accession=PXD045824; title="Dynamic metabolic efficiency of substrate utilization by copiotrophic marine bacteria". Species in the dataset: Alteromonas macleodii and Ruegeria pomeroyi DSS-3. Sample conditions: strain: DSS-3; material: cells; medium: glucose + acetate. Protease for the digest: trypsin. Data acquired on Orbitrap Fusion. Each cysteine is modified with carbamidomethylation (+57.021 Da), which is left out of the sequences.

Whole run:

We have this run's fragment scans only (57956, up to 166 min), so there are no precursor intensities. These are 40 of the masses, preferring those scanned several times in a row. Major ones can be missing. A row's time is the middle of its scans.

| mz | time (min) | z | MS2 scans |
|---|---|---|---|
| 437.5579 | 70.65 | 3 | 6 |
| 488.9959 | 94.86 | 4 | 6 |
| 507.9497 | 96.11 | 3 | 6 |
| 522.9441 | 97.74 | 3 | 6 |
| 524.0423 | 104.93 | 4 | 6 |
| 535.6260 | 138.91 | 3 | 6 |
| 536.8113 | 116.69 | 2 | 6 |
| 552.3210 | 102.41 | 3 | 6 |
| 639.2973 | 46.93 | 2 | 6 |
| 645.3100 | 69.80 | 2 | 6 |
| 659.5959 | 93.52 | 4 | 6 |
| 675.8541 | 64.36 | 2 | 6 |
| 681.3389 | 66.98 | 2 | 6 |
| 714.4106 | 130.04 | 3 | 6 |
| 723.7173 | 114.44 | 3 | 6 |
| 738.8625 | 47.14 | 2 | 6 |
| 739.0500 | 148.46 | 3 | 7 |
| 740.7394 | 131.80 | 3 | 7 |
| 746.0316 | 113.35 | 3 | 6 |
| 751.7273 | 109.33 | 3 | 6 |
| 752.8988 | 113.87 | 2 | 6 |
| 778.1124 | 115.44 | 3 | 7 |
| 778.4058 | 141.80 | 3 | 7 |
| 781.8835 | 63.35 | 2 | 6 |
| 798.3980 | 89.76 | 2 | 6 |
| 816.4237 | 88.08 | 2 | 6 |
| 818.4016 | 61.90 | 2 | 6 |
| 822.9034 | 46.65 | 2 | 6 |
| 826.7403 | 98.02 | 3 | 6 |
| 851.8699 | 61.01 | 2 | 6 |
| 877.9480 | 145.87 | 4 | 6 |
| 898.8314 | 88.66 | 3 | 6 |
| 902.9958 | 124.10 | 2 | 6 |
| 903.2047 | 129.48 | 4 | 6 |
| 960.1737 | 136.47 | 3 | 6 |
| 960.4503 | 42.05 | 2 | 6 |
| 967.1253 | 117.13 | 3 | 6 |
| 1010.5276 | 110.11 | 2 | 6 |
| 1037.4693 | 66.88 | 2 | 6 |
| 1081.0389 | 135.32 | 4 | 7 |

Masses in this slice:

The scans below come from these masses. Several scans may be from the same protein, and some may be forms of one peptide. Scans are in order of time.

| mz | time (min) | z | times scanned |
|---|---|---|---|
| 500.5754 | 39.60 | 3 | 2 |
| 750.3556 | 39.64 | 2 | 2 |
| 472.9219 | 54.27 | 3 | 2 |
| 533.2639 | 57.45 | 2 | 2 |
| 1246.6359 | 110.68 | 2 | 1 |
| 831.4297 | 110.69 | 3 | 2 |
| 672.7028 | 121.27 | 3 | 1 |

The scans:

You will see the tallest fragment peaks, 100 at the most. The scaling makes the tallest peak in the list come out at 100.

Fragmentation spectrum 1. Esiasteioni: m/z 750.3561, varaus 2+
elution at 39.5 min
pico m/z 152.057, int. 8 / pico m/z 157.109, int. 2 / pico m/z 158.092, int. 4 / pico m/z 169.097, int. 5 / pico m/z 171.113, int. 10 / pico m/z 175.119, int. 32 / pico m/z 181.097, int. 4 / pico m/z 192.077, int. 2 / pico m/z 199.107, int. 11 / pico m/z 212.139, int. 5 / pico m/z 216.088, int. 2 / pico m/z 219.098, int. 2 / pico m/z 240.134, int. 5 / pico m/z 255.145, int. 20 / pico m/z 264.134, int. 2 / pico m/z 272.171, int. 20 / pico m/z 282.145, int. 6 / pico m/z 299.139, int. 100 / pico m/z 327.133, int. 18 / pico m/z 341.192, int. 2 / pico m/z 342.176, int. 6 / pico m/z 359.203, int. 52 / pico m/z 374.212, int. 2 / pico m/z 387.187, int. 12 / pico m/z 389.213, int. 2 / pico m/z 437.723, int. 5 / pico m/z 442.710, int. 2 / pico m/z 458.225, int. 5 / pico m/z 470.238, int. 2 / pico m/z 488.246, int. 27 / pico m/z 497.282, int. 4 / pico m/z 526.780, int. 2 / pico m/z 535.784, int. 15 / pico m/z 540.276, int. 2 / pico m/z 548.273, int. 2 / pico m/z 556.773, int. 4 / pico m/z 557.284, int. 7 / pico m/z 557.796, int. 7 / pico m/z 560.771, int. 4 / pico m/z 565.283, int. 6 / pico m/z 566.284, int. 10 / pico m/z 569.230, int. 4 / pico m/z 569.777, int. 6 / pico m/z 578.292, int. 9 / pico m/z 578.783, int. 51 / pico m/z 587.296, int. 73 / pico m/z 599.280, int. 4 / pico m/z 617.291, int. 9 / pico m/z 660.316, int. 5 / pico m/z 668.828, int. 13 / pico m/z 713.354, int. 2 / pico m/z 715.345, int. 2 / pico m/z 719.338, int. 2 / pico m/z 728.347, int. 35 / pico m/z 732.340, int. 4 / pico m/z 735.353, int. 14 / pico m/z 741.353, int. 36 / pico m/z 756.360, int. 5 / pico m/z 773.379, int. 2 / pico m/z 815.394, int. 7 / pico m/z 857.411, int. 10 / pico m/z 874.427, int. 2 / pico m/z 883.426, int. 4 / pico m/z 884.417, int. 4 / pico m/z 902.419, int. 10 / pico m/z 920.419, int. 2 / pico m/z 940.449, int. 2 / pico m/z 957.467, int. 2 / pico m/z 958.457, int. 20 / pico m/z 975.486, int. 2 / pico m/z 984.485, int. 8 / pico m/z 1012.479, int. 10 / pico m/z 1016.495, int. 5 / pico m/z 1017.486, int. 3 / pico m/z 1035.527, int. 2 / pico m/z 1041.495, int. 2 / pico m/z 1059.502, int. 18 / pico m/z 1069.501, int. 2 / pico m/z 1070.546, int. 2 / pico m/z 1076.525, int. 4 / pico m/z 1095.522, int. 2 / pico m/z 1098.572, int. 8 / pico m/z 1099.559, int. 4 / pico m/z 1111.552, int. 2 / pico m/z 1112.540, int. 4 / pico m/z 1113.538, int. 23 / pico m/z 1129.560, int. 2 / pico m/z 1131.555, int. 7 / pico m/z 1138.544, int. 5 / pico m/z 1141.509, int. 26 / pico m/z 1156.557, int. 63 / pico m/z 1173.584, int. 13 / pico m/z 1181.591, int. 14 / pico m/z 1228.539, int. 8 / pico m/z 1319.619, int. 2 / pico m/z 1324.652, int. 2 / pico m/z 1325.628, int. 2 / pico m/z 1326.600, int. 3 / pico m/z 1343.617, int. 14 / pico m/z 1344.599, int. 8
Ranked matches:
- YYPTTTREESPR | 0.99
Protein: ferredoxin--NADP(+) reductase (SPO2637, Q5LQ59)
Peak annotations: {"a2+": 299.139, "y10++": 587.296, "y10-NH3+": 1156.557, "y3+": 359.203, "y10-NH3++": 578.783, "parent-H2O++": 741.353, "y1+": 175.119, "y4+": 488.246, "b9+": 1141.509, "y2+": 272.171, "y8-NH3+": 958.457, "y2-NH3+": 255.145, "b2+": 327.133, "y9-NH3+": 1059.502, "y11++": 668.828, "y10+": 1173.584, "internal PT": 199.107, "b8+": 1012.479, "y7-NH3+": 857.411, "internal PT-CO": 171.113, "y10-H2O++": 578.292, "y5+": 617.291, "b10+": 1228.539, "y3-NH3+": 342.176, "y6-NH3+": 756.360, "y11-NH3++": 660.316, "y7++": 437.723, "b7+": 883.426, "internal PT-H2O": 181.097, "y5-H2O+": 599.280, "y9+": 1076.525, "y1-NH3+": 158.092, "y4-H2O+": 470.238, "y1-H2O+": 157.109, "y8-H2O+": 957.467, "y7+": 874.427, "y8+": 975.486, "y6+": 773.379, "y3-H2O+": 341.192, "y11-NH3+": 1319.619}

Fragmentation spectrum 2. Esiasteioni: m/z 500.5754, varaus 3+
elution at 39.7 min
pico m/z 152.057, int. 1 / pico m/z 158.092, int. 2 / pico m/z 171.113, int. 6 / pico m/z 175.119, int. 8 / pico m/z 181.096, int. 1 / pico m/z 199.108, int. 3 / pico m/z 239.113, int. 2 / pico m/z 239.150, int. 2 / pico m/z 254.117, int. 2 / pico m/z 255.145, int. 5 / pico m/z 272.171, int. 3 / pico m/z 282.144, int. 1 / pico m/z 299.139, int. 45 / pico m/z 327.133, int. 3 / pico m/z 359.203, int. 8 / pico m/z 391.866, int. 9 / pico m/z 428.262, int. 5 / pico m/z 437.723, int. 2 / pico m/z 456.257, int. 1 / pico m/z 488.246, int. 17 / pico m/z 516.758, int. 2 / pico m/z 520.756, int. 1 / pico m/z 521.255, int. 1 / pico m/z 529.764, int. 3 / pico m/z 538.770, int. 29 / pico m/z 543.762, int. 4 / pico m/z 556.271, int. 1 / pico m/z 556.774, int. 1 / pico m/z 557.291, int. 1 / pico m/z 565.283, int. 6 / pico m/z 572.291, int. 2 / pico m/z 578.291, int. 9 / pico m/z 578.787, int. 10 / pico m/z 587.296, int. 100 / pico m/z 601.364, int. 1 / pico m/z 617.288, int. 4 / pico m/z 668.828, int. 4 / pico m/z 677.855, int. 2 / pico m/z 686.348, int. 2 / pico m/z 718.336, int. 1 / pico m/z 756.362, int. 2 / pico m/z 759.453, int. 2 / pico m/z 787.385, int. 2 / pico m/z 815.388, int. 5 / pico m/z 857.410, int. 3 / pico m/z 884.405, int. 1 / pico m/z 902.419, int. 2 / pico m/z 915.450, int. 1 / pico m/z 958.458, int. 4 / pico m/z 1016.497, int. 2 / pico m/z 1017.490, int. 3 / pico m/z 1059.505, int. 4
Same neutral mass as scan 1, in a different charge state and at about the same time. Recurring here: scan 1's y1+, y2+, y3+, y4+, y5+, y7++, y10++ and y11++.
Ranked matches:
- YYPTTTREESPR | 0.99
Protein: ferredoxin--NADP(+) reductase (SPO2637, Q5LQ59)
Peak annotations: {"y10++": 587.296, "a2+": 299.139, "y9++": 538.770, "y4+": 488.246, "y10-NH3++": 578.787, "y10+++": 391.866, "y10-H2O++": 578.291, "y3+": 359.203, "y1+": 175.119, "internal PT-CO": 171.113, "y2-NH3+": 255.145, "y8-NH3+": 958.458, "y11++": 668.828, "y9-NH3+": 1059.505, "y5+": 617.288, "y2+": 272.171, "internal PT": 199.108, "b2+": 327.133, "y9-H2O++": 529.764, "y7-NH3+": 857.410, "y7++": 437.723, "internal PTTTRE": 686.348, "y1-NH3+": 158.092, "y6-NH3+": 756.362, "internal PT-H2O": 181.096}

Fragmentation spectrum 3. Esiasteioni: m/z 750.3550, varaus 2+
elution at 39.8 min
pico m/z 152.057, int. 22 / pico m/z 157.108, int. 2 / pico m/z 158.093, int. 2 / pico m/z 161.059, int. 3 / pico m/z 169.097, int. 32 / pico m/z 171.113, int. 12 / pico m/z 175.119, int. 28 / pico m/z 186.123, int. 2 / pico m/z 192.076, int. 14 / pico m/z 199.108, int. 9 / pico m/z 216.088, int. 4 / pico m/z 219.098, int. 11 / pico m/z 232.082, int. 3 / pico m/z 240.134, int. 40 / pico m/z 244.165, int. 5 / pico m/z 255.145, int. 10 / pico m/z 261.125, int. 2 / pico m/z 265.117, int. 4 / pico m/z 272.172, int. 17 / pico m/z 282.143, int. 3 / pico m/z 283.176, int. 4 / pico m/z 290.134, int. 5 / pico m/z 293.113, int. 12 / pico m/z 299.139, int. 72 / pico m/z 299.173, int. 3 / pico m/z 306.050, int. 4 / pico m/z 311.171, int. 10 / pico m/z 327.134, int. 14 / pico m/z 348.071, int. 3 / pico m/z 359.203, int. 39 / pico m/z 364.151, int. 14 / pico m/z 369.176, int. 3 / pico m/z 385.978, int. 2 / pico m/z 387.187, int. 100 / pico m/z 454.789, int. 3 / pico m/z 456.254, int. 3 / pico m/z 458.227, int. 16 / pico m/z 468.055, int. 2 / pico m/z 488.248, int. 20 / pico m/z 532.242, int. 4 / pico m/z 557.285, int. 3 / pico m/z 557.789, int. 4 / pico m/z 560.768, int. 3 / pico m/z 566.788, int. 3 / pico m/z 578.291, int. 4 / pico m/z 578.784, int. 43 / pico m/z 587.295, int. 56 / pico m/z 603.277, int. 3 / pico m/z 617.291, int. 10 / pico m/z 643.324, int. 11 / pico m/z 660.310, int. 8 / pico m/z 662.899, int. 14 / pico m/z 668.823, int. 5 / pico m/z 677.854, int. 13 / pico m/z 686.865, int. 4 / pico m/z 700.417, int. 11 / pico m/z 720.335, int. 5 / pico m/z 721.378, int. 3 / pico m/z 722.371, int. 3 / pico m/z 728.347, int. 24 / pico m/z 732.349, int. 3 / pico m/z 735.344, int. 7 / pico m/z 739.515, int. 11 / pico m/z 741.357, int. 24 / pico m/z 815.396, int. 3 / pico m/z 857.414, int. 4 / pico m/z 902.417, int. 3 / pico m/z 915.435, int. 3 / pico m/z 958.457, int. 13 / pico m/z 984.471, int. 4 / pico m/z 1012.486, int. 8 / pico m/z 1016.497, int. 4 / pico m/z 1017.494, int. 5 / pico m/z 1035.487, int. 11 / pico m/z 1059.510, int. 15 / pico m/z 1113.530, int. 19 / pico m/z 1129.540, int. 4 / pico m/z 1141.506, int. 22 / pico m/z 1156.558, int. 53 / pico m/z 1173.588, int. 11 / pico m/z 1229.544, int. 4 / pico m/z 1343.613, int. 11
Same precursor as scan 1 and at about the same time. Shared peaks include that scan's y1+, y2+, y3+, y4+, y5+, y10+, y10++ and y11++.
Ranked matches:
- YYPTTTREESPR | 0.90
Protein: ferredoxin--NADP(+) reductase (SPO2637, Q5LQ59)
Peak annotations: {"a2+": 299.139, "y10++": 587.295, "y10-NH3+": 1156.558, "y10-NH3++": 578.784, "y3+": 359.203, "y1+": 175.119, "parent-H2O++": 741.357, "b9+": 1141.506, "y4+": 488.248, "y2+": 272.172, "y9-NH3+": 1059.510, "b2+": 327.134, "y8-NH3+": 958.457, "internal PT-CO": 171.113, "y10+": 1173.588, "y2-NH3+": 255.145, "y5+": 617.291, "internal PT": 199.108, "y11-NH3++": 660.310, "b8+": 1012.486, "y11++": 668.823, "y7-NH3+": 857.414, "y10-H2O++": 578.291, "internal YP": 261.125, "y1-NH3+": 158.093, "y1-H2O+": 157.108}

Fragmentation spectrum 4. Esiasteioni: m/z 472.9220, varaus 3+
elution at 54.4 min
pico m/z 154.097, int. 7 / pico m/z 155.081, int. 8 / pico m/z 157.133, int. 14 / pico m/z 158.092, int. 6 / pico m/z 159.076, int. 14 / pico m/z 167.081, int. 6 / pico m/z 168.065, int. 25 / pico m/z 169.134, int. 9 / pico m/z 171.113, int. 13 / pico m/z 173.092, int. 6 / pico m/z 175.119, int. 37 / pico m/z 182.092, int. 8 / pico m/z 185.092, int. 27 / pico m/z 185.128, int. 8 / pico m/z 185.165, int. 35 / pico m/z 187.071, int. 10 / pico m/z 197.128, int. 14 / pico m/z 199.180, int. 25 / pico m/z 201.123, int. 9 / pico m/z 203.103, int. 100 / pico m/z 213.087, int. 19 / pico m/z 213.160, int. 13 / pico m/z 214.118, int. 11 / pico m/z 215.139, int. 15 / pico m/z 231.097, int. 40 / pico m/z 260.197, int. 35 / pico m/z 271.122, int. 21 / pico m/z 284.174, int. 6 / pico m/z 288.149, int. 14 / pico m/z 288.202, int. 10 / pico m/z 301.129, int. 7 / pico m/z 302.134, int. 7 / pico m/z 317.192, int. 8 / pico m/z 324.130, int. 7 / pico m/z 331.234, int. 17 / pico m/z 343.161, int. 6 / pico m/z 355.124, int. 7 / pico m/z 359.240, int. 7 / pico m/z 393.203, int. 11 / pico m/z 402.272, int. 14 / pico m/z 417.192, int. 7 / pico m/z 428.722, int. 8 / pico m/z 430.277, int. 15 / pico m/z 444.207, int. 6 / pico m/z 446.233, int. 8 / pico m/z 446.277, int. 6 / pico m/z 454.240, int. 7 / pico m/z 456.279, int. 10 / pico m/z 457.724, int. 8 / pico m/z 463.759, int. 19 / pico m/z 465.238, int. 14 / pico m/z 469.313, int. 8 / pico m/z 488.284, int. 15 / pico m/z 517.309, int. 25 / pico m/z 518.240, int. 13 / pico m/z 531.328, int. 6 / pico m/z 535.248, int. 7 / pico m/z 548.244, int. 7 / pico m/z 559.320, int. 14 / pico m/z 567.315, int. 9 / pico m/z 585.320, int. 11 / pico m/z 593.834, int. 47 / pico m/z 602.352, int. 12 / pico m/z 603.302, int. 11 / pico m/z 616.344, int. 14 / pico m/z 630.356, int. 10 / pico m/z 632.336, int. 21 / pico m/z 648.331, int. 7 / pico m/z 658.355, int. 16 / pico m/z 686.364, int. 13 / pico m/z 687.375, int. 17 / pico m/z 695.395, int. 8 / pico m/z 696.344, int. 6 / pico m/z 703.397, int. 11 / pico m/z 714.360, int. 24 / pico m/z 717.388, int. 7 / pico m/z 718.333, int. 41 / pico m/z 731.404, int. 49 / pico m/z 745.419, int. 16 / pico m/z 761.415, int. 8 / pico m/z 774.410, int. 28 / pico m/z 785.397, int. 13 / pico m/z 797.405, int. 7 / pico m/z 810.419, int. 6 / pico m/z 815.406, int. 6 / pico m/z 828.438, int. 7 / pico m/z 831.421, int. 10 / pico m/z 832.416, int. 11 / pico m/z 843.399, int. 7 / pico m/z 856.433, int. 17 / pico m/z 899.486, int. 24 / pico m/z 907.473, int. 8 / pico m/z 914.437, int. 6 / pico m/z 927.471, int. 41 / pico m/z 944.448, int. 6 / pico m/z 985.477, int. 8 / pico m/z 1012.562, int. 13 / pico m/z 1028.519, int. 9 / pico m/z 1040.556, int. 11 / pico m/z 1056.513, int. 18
Ranked matches:
- TEMRPVTEAAAIK | 0.99
Protein: ferredoxin--NADP(+) reductase (SPO2637, Q5LQ59)
Peak annotations: {"a2+": 203.103, "y11++": 593.834, "b2+": 231.097, "y2+": 260.197, "b6+": 714.360, "b2-H2O+": 213.087, "y3+": 331.234, "y12++": 658.355, "y4+": 402.272, "a6+": 686.364, "b4+": 518.240, "y6+": 602.352, "internal AAA": 214.118, "y6-NH3+": 585.320, "y7+": 703.397, "y5-NH3+": 456.279, "internal EMR": 417.192, "b7-H2O+": 797.405, "internal TEA": 302.134, "b10-NH3++": 535.248, "b8+": 944.448, "b6-H2O+": 696.344, "internal EAAA": 343.161, "b7+": 815.406}
Apparently also in the isolation window: LVTAIEAAR, charge 2, m/z 472.28; its peaks: y1+ 175.119, b2+ 213.160, y3+ 317.192, y4+ 446.233, y5+ 559.320, y6+ 630.356, y7+ 731.404

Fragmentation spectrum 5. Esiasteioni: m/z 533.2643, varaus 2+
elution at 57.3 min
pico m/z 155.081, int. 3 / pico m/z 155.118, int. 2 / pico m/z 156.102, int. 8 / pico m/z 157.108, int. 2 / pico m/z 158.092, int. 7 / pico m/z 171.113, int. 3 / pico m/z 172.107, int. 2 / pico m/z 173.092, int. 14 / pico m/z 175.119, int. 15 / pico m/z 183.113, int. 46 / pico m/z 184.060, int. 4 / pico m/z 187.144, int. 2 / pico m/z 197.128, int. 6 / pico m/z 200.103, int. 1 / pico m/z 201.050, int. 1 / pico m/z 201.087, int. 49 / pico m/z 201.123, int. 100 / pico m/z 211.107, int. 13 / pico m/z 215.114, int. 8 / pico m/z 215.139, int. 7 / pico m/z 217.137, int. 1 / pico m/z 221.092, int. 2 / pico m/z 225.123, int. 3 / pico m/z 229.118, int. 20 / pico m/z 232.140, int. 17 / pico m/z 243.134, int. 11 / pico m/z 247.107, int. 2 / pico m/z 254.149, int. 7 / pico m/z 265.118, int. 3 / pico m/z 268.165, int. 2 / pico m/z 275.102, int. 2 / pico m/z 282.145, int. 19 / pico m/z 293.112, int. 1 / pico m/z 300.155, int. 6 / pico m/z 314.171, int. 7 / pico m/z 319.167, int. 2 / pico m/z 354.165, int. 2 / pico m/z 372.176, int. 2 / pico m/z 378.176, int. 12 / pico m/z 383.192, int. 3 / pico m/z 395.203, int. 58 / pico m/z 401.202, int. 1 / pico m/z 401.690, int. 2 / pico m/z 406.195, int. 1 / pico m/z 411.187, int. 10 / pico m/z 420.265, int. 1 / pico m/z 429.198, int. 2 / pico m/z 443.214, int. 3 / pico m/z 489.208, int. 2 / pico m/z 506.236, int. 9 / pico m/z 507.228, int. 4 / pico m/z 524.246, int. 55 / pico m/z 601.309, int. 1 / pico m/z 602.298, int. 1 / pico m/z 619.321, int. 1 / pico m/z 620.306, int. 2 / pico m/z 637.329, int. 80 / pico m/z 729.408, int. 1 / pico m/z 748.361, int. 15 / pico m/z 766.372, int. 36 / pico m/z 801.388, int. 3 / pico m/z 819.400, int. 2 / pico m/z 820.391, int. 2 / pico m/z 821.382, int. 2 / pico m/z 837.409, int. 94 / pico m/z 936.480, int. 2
Ranked matches:
- EVAELEYGR | 0.99
Protein: ferredoxin--NADP(+) reductase (SPO2637, Q5LQ59)
Peak annotations: {"a2+": 201.123, "y7+": 837.409, "y5+": 637.329, "y3+": 395.203, "y4+": 524.246, "internal AE": 201.087, "y6+": 766.372, "b2+": 229.118, "b3-H2O+": 282.145, "y2+": 232.140, "y6-H2O+": 748.361, "y1+": 175.119, "internal AE-CO": 173.092, "b2-H2O+": 211.107, "y3-NH3+": 378.176, "internal EL": 243.134, "b4-H2O+": 411.187, "y4-H2O+": 506.236, "y2-NH3+": 215.114, "y1-NH3+": 158.092, "internal EL-CO": 215.139, "internal AEL": 314.171, "b3+": 300.155, "internal EL-H2O": 225.123, "internal AELE": 443.214, "internal EY-CO": 265.118, "internal VA": 171.113, "y5-NH3+": 620.306, "internal ELE-H2O": 354.165, "y8+": 936.480, "y7-NH3+": 820.391, "internal ELE": 372.176, "internal YG": 221.092, "internal EY-H2O": 275.102, "b4+": 429.198, "y1-H2O+": 157.108, "y5++": 319.167, "y7-H2O+": 819.400, "internal LEY": 406.195, "internal EY": 293.112, "y5-H2O+": 619.321, "a4+": 401.202}

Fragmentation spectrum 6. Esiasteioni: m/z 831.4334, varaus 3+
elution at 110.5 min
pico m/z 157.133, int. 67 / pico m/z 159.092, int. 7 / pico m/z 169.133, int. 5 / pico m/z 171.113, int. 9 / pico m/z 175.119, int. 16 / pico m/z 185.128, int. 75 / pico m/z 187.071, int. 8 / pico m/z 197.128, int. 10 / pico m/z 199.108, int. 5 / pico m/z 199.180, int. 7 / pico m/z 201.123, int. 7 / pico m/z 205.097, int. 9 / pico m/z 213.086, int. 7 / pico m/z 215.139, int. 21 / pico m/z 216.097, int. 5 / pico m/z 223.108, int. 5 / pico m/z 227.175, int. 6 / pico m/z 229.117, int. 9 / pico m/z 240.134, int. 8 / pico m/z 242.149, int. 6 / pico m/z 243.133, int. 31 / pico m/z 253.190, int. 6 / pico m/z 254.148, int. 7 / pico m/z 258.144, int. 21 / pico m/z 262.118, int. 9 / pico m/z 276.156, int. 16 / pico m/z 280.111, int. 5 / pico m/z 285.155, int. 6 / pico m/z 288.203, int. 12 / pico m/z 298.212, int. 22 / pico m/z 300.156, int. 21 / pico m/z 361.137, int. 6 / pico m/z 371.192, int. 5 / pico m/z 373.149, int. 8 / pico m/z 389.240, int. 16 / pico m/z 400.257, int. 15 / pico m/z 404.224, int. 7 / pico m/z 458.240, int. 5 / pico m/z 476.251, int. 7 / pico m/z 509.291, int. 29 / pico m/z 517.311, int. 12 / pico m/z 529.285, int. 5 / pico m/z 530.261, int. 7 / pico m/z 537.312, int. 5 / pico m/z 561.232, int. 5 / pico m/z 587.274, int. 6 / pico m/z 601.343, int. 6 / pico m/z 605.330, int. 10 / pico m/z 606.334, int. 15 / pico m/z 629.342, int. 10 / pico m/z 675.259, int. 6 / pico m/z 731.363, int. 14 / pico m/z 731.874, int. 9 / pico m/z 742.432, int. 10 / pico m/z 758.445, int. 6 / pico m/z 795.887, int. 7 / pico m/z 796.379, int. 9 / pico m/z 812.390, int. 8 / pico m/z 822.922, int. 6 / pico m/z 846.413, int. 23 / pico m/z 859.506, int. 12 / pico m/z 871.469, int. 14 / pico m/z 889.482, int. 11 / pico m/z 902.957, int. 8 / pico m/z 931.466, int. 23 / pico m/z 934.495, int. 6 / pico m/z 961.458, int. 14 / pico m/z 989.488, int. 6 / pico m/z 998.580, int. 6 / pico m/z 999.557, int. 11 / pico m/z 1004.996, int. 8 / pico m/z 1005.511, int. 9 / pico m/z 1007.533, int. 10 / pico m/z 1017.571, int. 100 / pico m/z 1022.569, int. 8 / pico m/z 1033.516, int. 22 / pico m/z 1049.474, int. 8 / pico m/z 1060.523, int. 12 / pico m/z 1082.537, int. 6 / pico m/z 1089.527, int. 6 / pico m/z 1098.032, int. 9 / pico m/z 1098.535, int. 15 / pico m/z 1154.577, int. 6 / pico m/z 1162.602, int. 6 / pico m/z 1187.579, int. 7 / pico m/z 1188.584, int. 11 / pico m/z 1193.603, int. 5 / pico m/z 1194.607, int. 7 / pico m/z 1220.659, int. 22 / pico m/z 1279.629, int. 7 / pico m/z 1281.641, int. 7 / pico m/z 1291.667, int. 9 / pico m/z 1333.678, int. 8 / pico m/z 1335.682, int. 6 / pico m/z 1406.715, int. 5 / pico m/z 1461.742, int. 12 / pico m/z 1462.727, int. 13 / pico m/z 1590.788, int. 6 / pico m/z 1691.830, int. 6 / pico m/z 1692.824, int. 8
Ranked matches:
- AILEGFGLTEGANSDPREFVIEK | 0.90
Protein: ferredoxin--NADP(+) reductase (SPO2637, Q5LQ59)
Peak annotations: {"y8+": 1017.571, "b2+": 185.128, "a2+": 157.133, "internal LE": 243.133, "y8++": 509.291, "y17++": 931.466, "y15++": 846.413, "y19++": 1033.516, "b3+": 298.212, "internal LEG": 300.156, "internal LT": 215.139, "y2-H2O+": 258.144, "y2+": 276.156, "y3+": 389.240, "y20++ isotope": 1098.535, "y13++": 731.363, "y13+": 1461.742, "y8-H2O+": 999.557, "internal PREFV": 629.342, "internal LT-H2O": 197.128, "internal GL": 171.113, "internal GFG": 262.118, "internal GF": 205.097, "y20++": 1098.032, "y18++": 1004.996, "internal EG": 187.071, "y16++": 902.957, "y11+": 1333.678, "y15+ isotope": 1692.824, "internal DP": 213.086, "internal IL-CO": 199.180, "y14++": 795.887, "y21++": 1154.577, "y14+": 1590.788, "internal IL": 227.175, "y20-NH3++": 1089.527, "y15+": 1691.830}

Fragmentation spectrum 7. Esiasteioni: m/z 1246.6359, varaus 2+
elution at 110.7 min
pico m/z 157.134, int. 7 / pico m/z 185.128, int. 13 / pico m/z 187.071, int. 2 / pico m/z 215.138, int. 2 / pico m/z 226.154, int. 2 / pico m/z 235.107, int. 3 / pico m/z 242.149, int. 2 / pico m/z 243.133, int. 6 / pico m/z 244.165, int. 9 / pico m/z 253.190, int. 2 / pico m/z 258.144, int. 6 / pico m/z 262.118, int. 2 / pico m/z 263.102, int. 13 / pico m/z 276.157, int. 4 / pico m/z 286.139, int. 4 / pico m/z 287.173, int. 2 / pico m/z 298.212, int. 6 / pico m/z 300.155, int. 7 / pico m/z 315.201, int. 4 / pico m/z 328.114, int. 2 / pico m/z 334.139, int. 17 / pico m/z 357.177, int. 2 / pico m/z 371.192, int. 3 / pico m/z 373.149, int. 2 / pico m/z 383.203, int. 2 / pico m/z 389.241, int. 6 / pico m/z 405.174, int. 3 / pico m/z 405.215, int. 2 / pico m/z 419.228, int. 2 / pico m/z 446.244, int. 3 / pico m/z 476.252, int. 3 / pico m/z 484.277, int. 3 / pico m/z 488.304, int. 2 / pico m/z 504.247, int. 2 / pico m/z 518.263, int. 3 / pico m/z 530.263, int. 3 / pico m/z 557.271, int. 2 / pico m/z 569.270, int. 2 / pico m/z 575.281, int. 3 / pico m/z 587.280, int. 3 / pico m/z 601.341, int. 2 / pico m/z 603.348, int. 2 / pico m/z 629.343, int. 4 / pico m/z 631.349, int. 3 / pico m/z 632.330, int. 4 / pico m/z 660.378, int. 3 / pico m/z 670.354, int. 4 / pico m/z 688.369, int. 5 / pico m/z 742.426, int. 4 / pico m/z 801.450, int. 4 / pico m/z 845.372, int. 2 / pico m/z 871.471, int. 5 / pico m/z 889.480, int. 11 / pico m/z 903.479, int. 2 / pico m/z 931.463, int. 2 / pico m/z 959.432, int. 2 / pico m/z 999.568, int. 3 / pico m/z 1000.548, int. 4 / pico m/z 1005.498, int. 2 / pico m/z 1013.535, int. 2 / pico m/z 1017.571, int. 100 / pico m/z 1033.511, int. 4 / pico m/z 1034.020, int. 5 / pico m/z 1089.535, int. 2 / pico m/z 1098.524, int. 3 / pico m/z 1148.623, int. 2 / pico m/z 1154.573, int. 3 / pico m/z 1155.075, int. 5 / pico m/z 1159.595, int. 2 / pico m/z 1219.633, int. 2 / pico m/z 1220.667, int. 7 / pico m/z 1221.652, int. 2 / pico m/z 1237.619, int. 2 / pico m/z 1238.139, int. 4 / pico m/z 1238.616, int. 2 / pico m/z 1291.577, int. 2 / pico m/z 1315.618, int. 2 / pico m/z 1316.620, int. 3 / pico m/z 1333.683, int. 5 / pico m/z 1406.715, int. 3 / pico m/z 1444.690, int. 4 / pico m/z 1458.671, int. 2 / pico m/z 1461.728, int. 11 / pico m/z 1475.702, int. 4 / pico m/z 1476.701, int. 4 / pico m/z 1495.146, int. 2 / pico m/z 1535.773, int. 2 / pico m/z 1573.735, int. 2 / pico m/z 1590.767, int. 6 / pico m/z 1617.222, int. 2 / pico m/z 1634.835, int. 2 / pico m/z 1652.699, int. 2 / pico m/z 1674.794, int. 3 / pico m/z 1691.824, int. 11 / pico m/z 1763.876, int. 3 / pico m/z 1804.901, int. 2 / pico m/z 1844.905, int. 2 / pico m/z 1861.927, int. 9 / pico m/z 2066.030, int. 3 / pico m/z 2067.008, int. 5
Same neutral mass as scan 6, at another charge and at about the same time. Shared peaks include that scan's y8+, y11+, y13+, y14+, y15+, y17++, y19++ and y21++.
Ranked matches:
- AILEGFGLTEGANSDPREFVIEK | 0.99
Protein: ferredoxin--NADP(+) reductase (SPO2637, Q5LQ59)
Peak annotations: {"y8+": 1017.571, "b2+": 185.128, "y13+": 1461.728, "y15+": 1691.824, "y17+": 1861.927, "a2+": 157.134, "internal LEG": 300.155, "b3+": 298.212, "y14+": 1590.767, "y3+": 389.241, "internal LE": 243.133, "y2-H2O+": 258.144, "y19++ isotope": 1034.020, "b7+": 688.369, "y21++ isotope": 1155.075, "y11+": 1333.683, "b8+": 801.450, "internal PREFVI": 742.426, "internal PREFV": 629.343, "y2+": 276.157, "y8-NH3+": 1000.548, "y13-NH3+": 1444.690, "b15+ isotope": 1476.701, "b15+": 1475.702, "parent-NH3++": 1238.139, "b7-H2O+": 670.354, "y19++": 1033.511, "b5+": 484.277, "y8-H2O+": 999.568, "y19+": 2066.030, "b6+": 631.349, "y21++": 1154.573, "y15-NH3+": 1674.794, "y16+": 1804.901, "y14-NH3+": 1573.735, "internal LT": 215.138, "y17++": 931.463, "b15-NH3+": 1458.671, "y4+": 488.304, "y17-NH3+": 1844.905, "internal EG": 187.071, "y7-NH3+": 903.479, "parent-H2O++": 1237.619, "internal GFG": 262.118, "internal FGLT": 419.228, "b10-H2O+": 1013.535, "a6+": 603.348, "internal PRE": 383.203, "y10+": 1219.633, "y20-NH3++": 1089.535, "b12+": 1159.595}
Apparently also in the isolation window: FDAVASGVTTTYACEVPRGDGSDGTFNPDDWMAPK, charge 3, m/z 1245.55; its peaks: y2+ 244.165, b2+ 263.102, y3+ 315.201, b3+ 334.139, y4+ 446.244, b5+ 504.247, y8+ 959.432

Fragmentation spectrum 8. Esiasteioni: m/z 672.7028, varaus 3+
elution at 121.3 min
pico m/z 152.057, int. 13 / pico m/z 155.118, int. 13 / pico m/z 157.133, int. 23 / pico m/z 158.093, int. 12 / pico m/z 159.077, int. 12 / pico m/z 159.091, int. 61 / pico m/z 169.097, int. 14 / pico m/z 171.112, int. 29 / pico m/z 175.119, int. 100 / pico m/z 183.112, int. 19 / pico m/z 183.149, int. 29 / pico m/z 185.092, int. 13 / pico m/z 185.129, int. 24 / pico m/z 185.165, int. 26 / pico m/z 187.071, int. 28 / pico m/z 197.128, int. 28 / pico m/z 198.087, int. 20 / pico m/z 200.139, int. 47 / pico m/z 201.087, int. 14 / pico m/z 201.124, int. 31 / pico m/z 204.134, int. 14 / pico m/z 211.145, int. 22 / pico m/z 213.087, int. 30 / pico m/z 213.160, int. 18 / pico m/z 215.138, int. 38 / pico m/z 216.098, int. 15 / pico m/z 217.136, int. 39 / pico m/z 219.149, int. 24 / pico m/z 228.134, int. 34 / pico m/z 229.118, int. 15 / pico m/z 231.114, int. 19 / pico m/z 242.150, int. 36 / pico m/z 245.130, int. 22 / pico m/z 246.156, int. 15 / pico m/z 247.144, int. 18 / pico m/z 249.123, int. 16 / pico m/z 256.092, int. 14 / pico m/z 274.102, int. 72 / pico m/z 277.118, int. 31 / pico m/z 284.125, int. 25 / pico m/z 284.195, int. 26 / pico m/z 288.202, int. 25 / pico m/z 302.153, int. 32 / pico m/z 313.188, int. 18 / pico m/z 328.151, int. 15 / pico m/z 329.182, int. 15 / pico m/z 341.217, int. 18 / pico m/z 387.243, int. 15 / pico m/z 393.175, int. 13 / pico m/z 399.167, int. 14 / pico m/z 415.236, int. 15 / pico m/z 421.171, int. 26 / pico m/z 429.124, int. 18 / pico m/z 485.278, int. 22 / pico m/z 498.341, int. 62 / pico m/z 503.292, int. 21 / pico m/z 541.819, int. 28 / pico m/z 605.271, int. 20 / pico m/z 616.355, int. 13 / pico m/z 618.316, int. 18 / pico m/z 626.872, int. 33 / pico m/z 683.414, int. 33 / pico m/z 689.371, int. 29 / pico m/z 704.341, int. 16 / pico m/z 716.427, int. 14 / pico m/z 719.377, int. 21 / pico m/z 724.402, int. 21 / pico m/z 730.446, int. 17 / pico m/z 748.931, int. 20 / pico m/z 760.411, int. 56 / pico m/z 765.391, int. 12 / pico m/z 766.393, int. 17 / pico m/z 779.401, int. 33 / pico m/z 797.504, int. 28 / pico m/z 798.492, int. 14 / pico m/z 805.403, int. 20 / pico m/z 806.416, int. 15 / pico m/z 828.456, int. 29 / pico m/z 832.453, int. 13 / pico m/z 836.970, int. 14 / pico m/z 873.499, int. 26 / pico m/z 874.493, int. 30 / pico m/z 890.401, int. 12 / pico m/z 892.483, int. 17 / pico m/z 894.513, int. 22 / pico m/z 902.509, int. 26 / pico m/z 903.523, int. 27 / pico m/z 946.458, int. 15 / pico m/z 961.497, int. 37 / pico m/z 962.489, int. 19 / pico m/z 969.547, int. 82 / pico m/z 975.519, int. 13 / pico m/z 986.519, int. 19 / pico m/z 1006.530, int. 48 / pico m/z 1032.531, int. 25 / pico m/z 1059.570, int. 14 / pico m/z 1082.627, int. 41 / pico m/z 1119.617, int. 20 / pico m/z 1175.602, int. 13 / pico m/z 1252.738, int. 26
Ranked matches:
- SGEFVMIGLLGDNGKPLLR | 0.99
Protein: ferredoxin--NADP(+) reductase (SPO2637, Q5LQ59)
Peak annotations: {"y1+": 175.119, "y9+": 969.547, "b3+": 274.102, "y4+": 498.341, "y10+": 1082.627, "y12++": 626.872, "y13++": 683.414, "internal MIG": 302.153, "y7+": 797.504, "y10++": 541.819, "y12+": 1252.738, "internal IGL": 284.195, "b4+": 421.171, "y2+": 288.202, "y8-H2O+": 894.513, "y9++": 485.278, "y14++": 748.931, "internal GLLG": 341.217, "internal MIGL": 415.236, "b3-H2O+": 256.092, "a4+": 393.175, "y1-NH3+": 158.093}
Apparently also in the isolation window: APDWLAGWTGIR, charge 2, m/z 671.85; its peaks: b2+ 169.097, b3+ 284.125, y6+ 689.371, y7+ 760.411, y8+ 873.499, y9+ 1059.570

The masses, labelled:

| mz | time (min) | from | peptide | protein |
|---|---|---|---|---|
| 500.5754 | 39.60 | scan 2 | YYPTTTREESPR | ferredoxin--NADP(+) reductase (Q5LQ59) |
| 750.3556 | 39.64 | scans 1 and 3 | YYPTTTREESPR | ferredoxin--NADP(+) reductase (Q5LQ59) |
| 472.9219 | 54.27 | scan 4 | TEMRPVTEAAAIK | ferredoxin--NADP(+) reductase (Q5LQ59) |
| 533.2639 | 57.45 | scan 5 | EVAELEYGR | ferredoxin--NADP(+) reductase (Q5LQ59) |
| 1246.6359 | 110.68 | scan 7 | AILEGFGLTEGANSDPREFVIEK | ferredoxin--NADP(+) reductase (Q5LQ59) |
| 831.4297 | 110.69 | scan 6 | AILEGFGLTEGANSDPREFVIEK | ferredoxin--NADP(+) reductase (Q5LQ59) |
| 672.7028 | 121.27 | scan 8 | SGEFVMIGLLGDNGKPLLR | ferredoxin--NADP(+) reductase (Q5LQ59) |

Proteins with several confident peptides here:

- Scans 1, 2, 3, 4, 5, 6, 7 and 8: 5 peptides of ferredoxin--NADP(+) reductase (SPO2637, Q5LQ59). These scans cover residues 2-14, 49-67, 162-170, 196-207 and 251-273 of its 277 residues.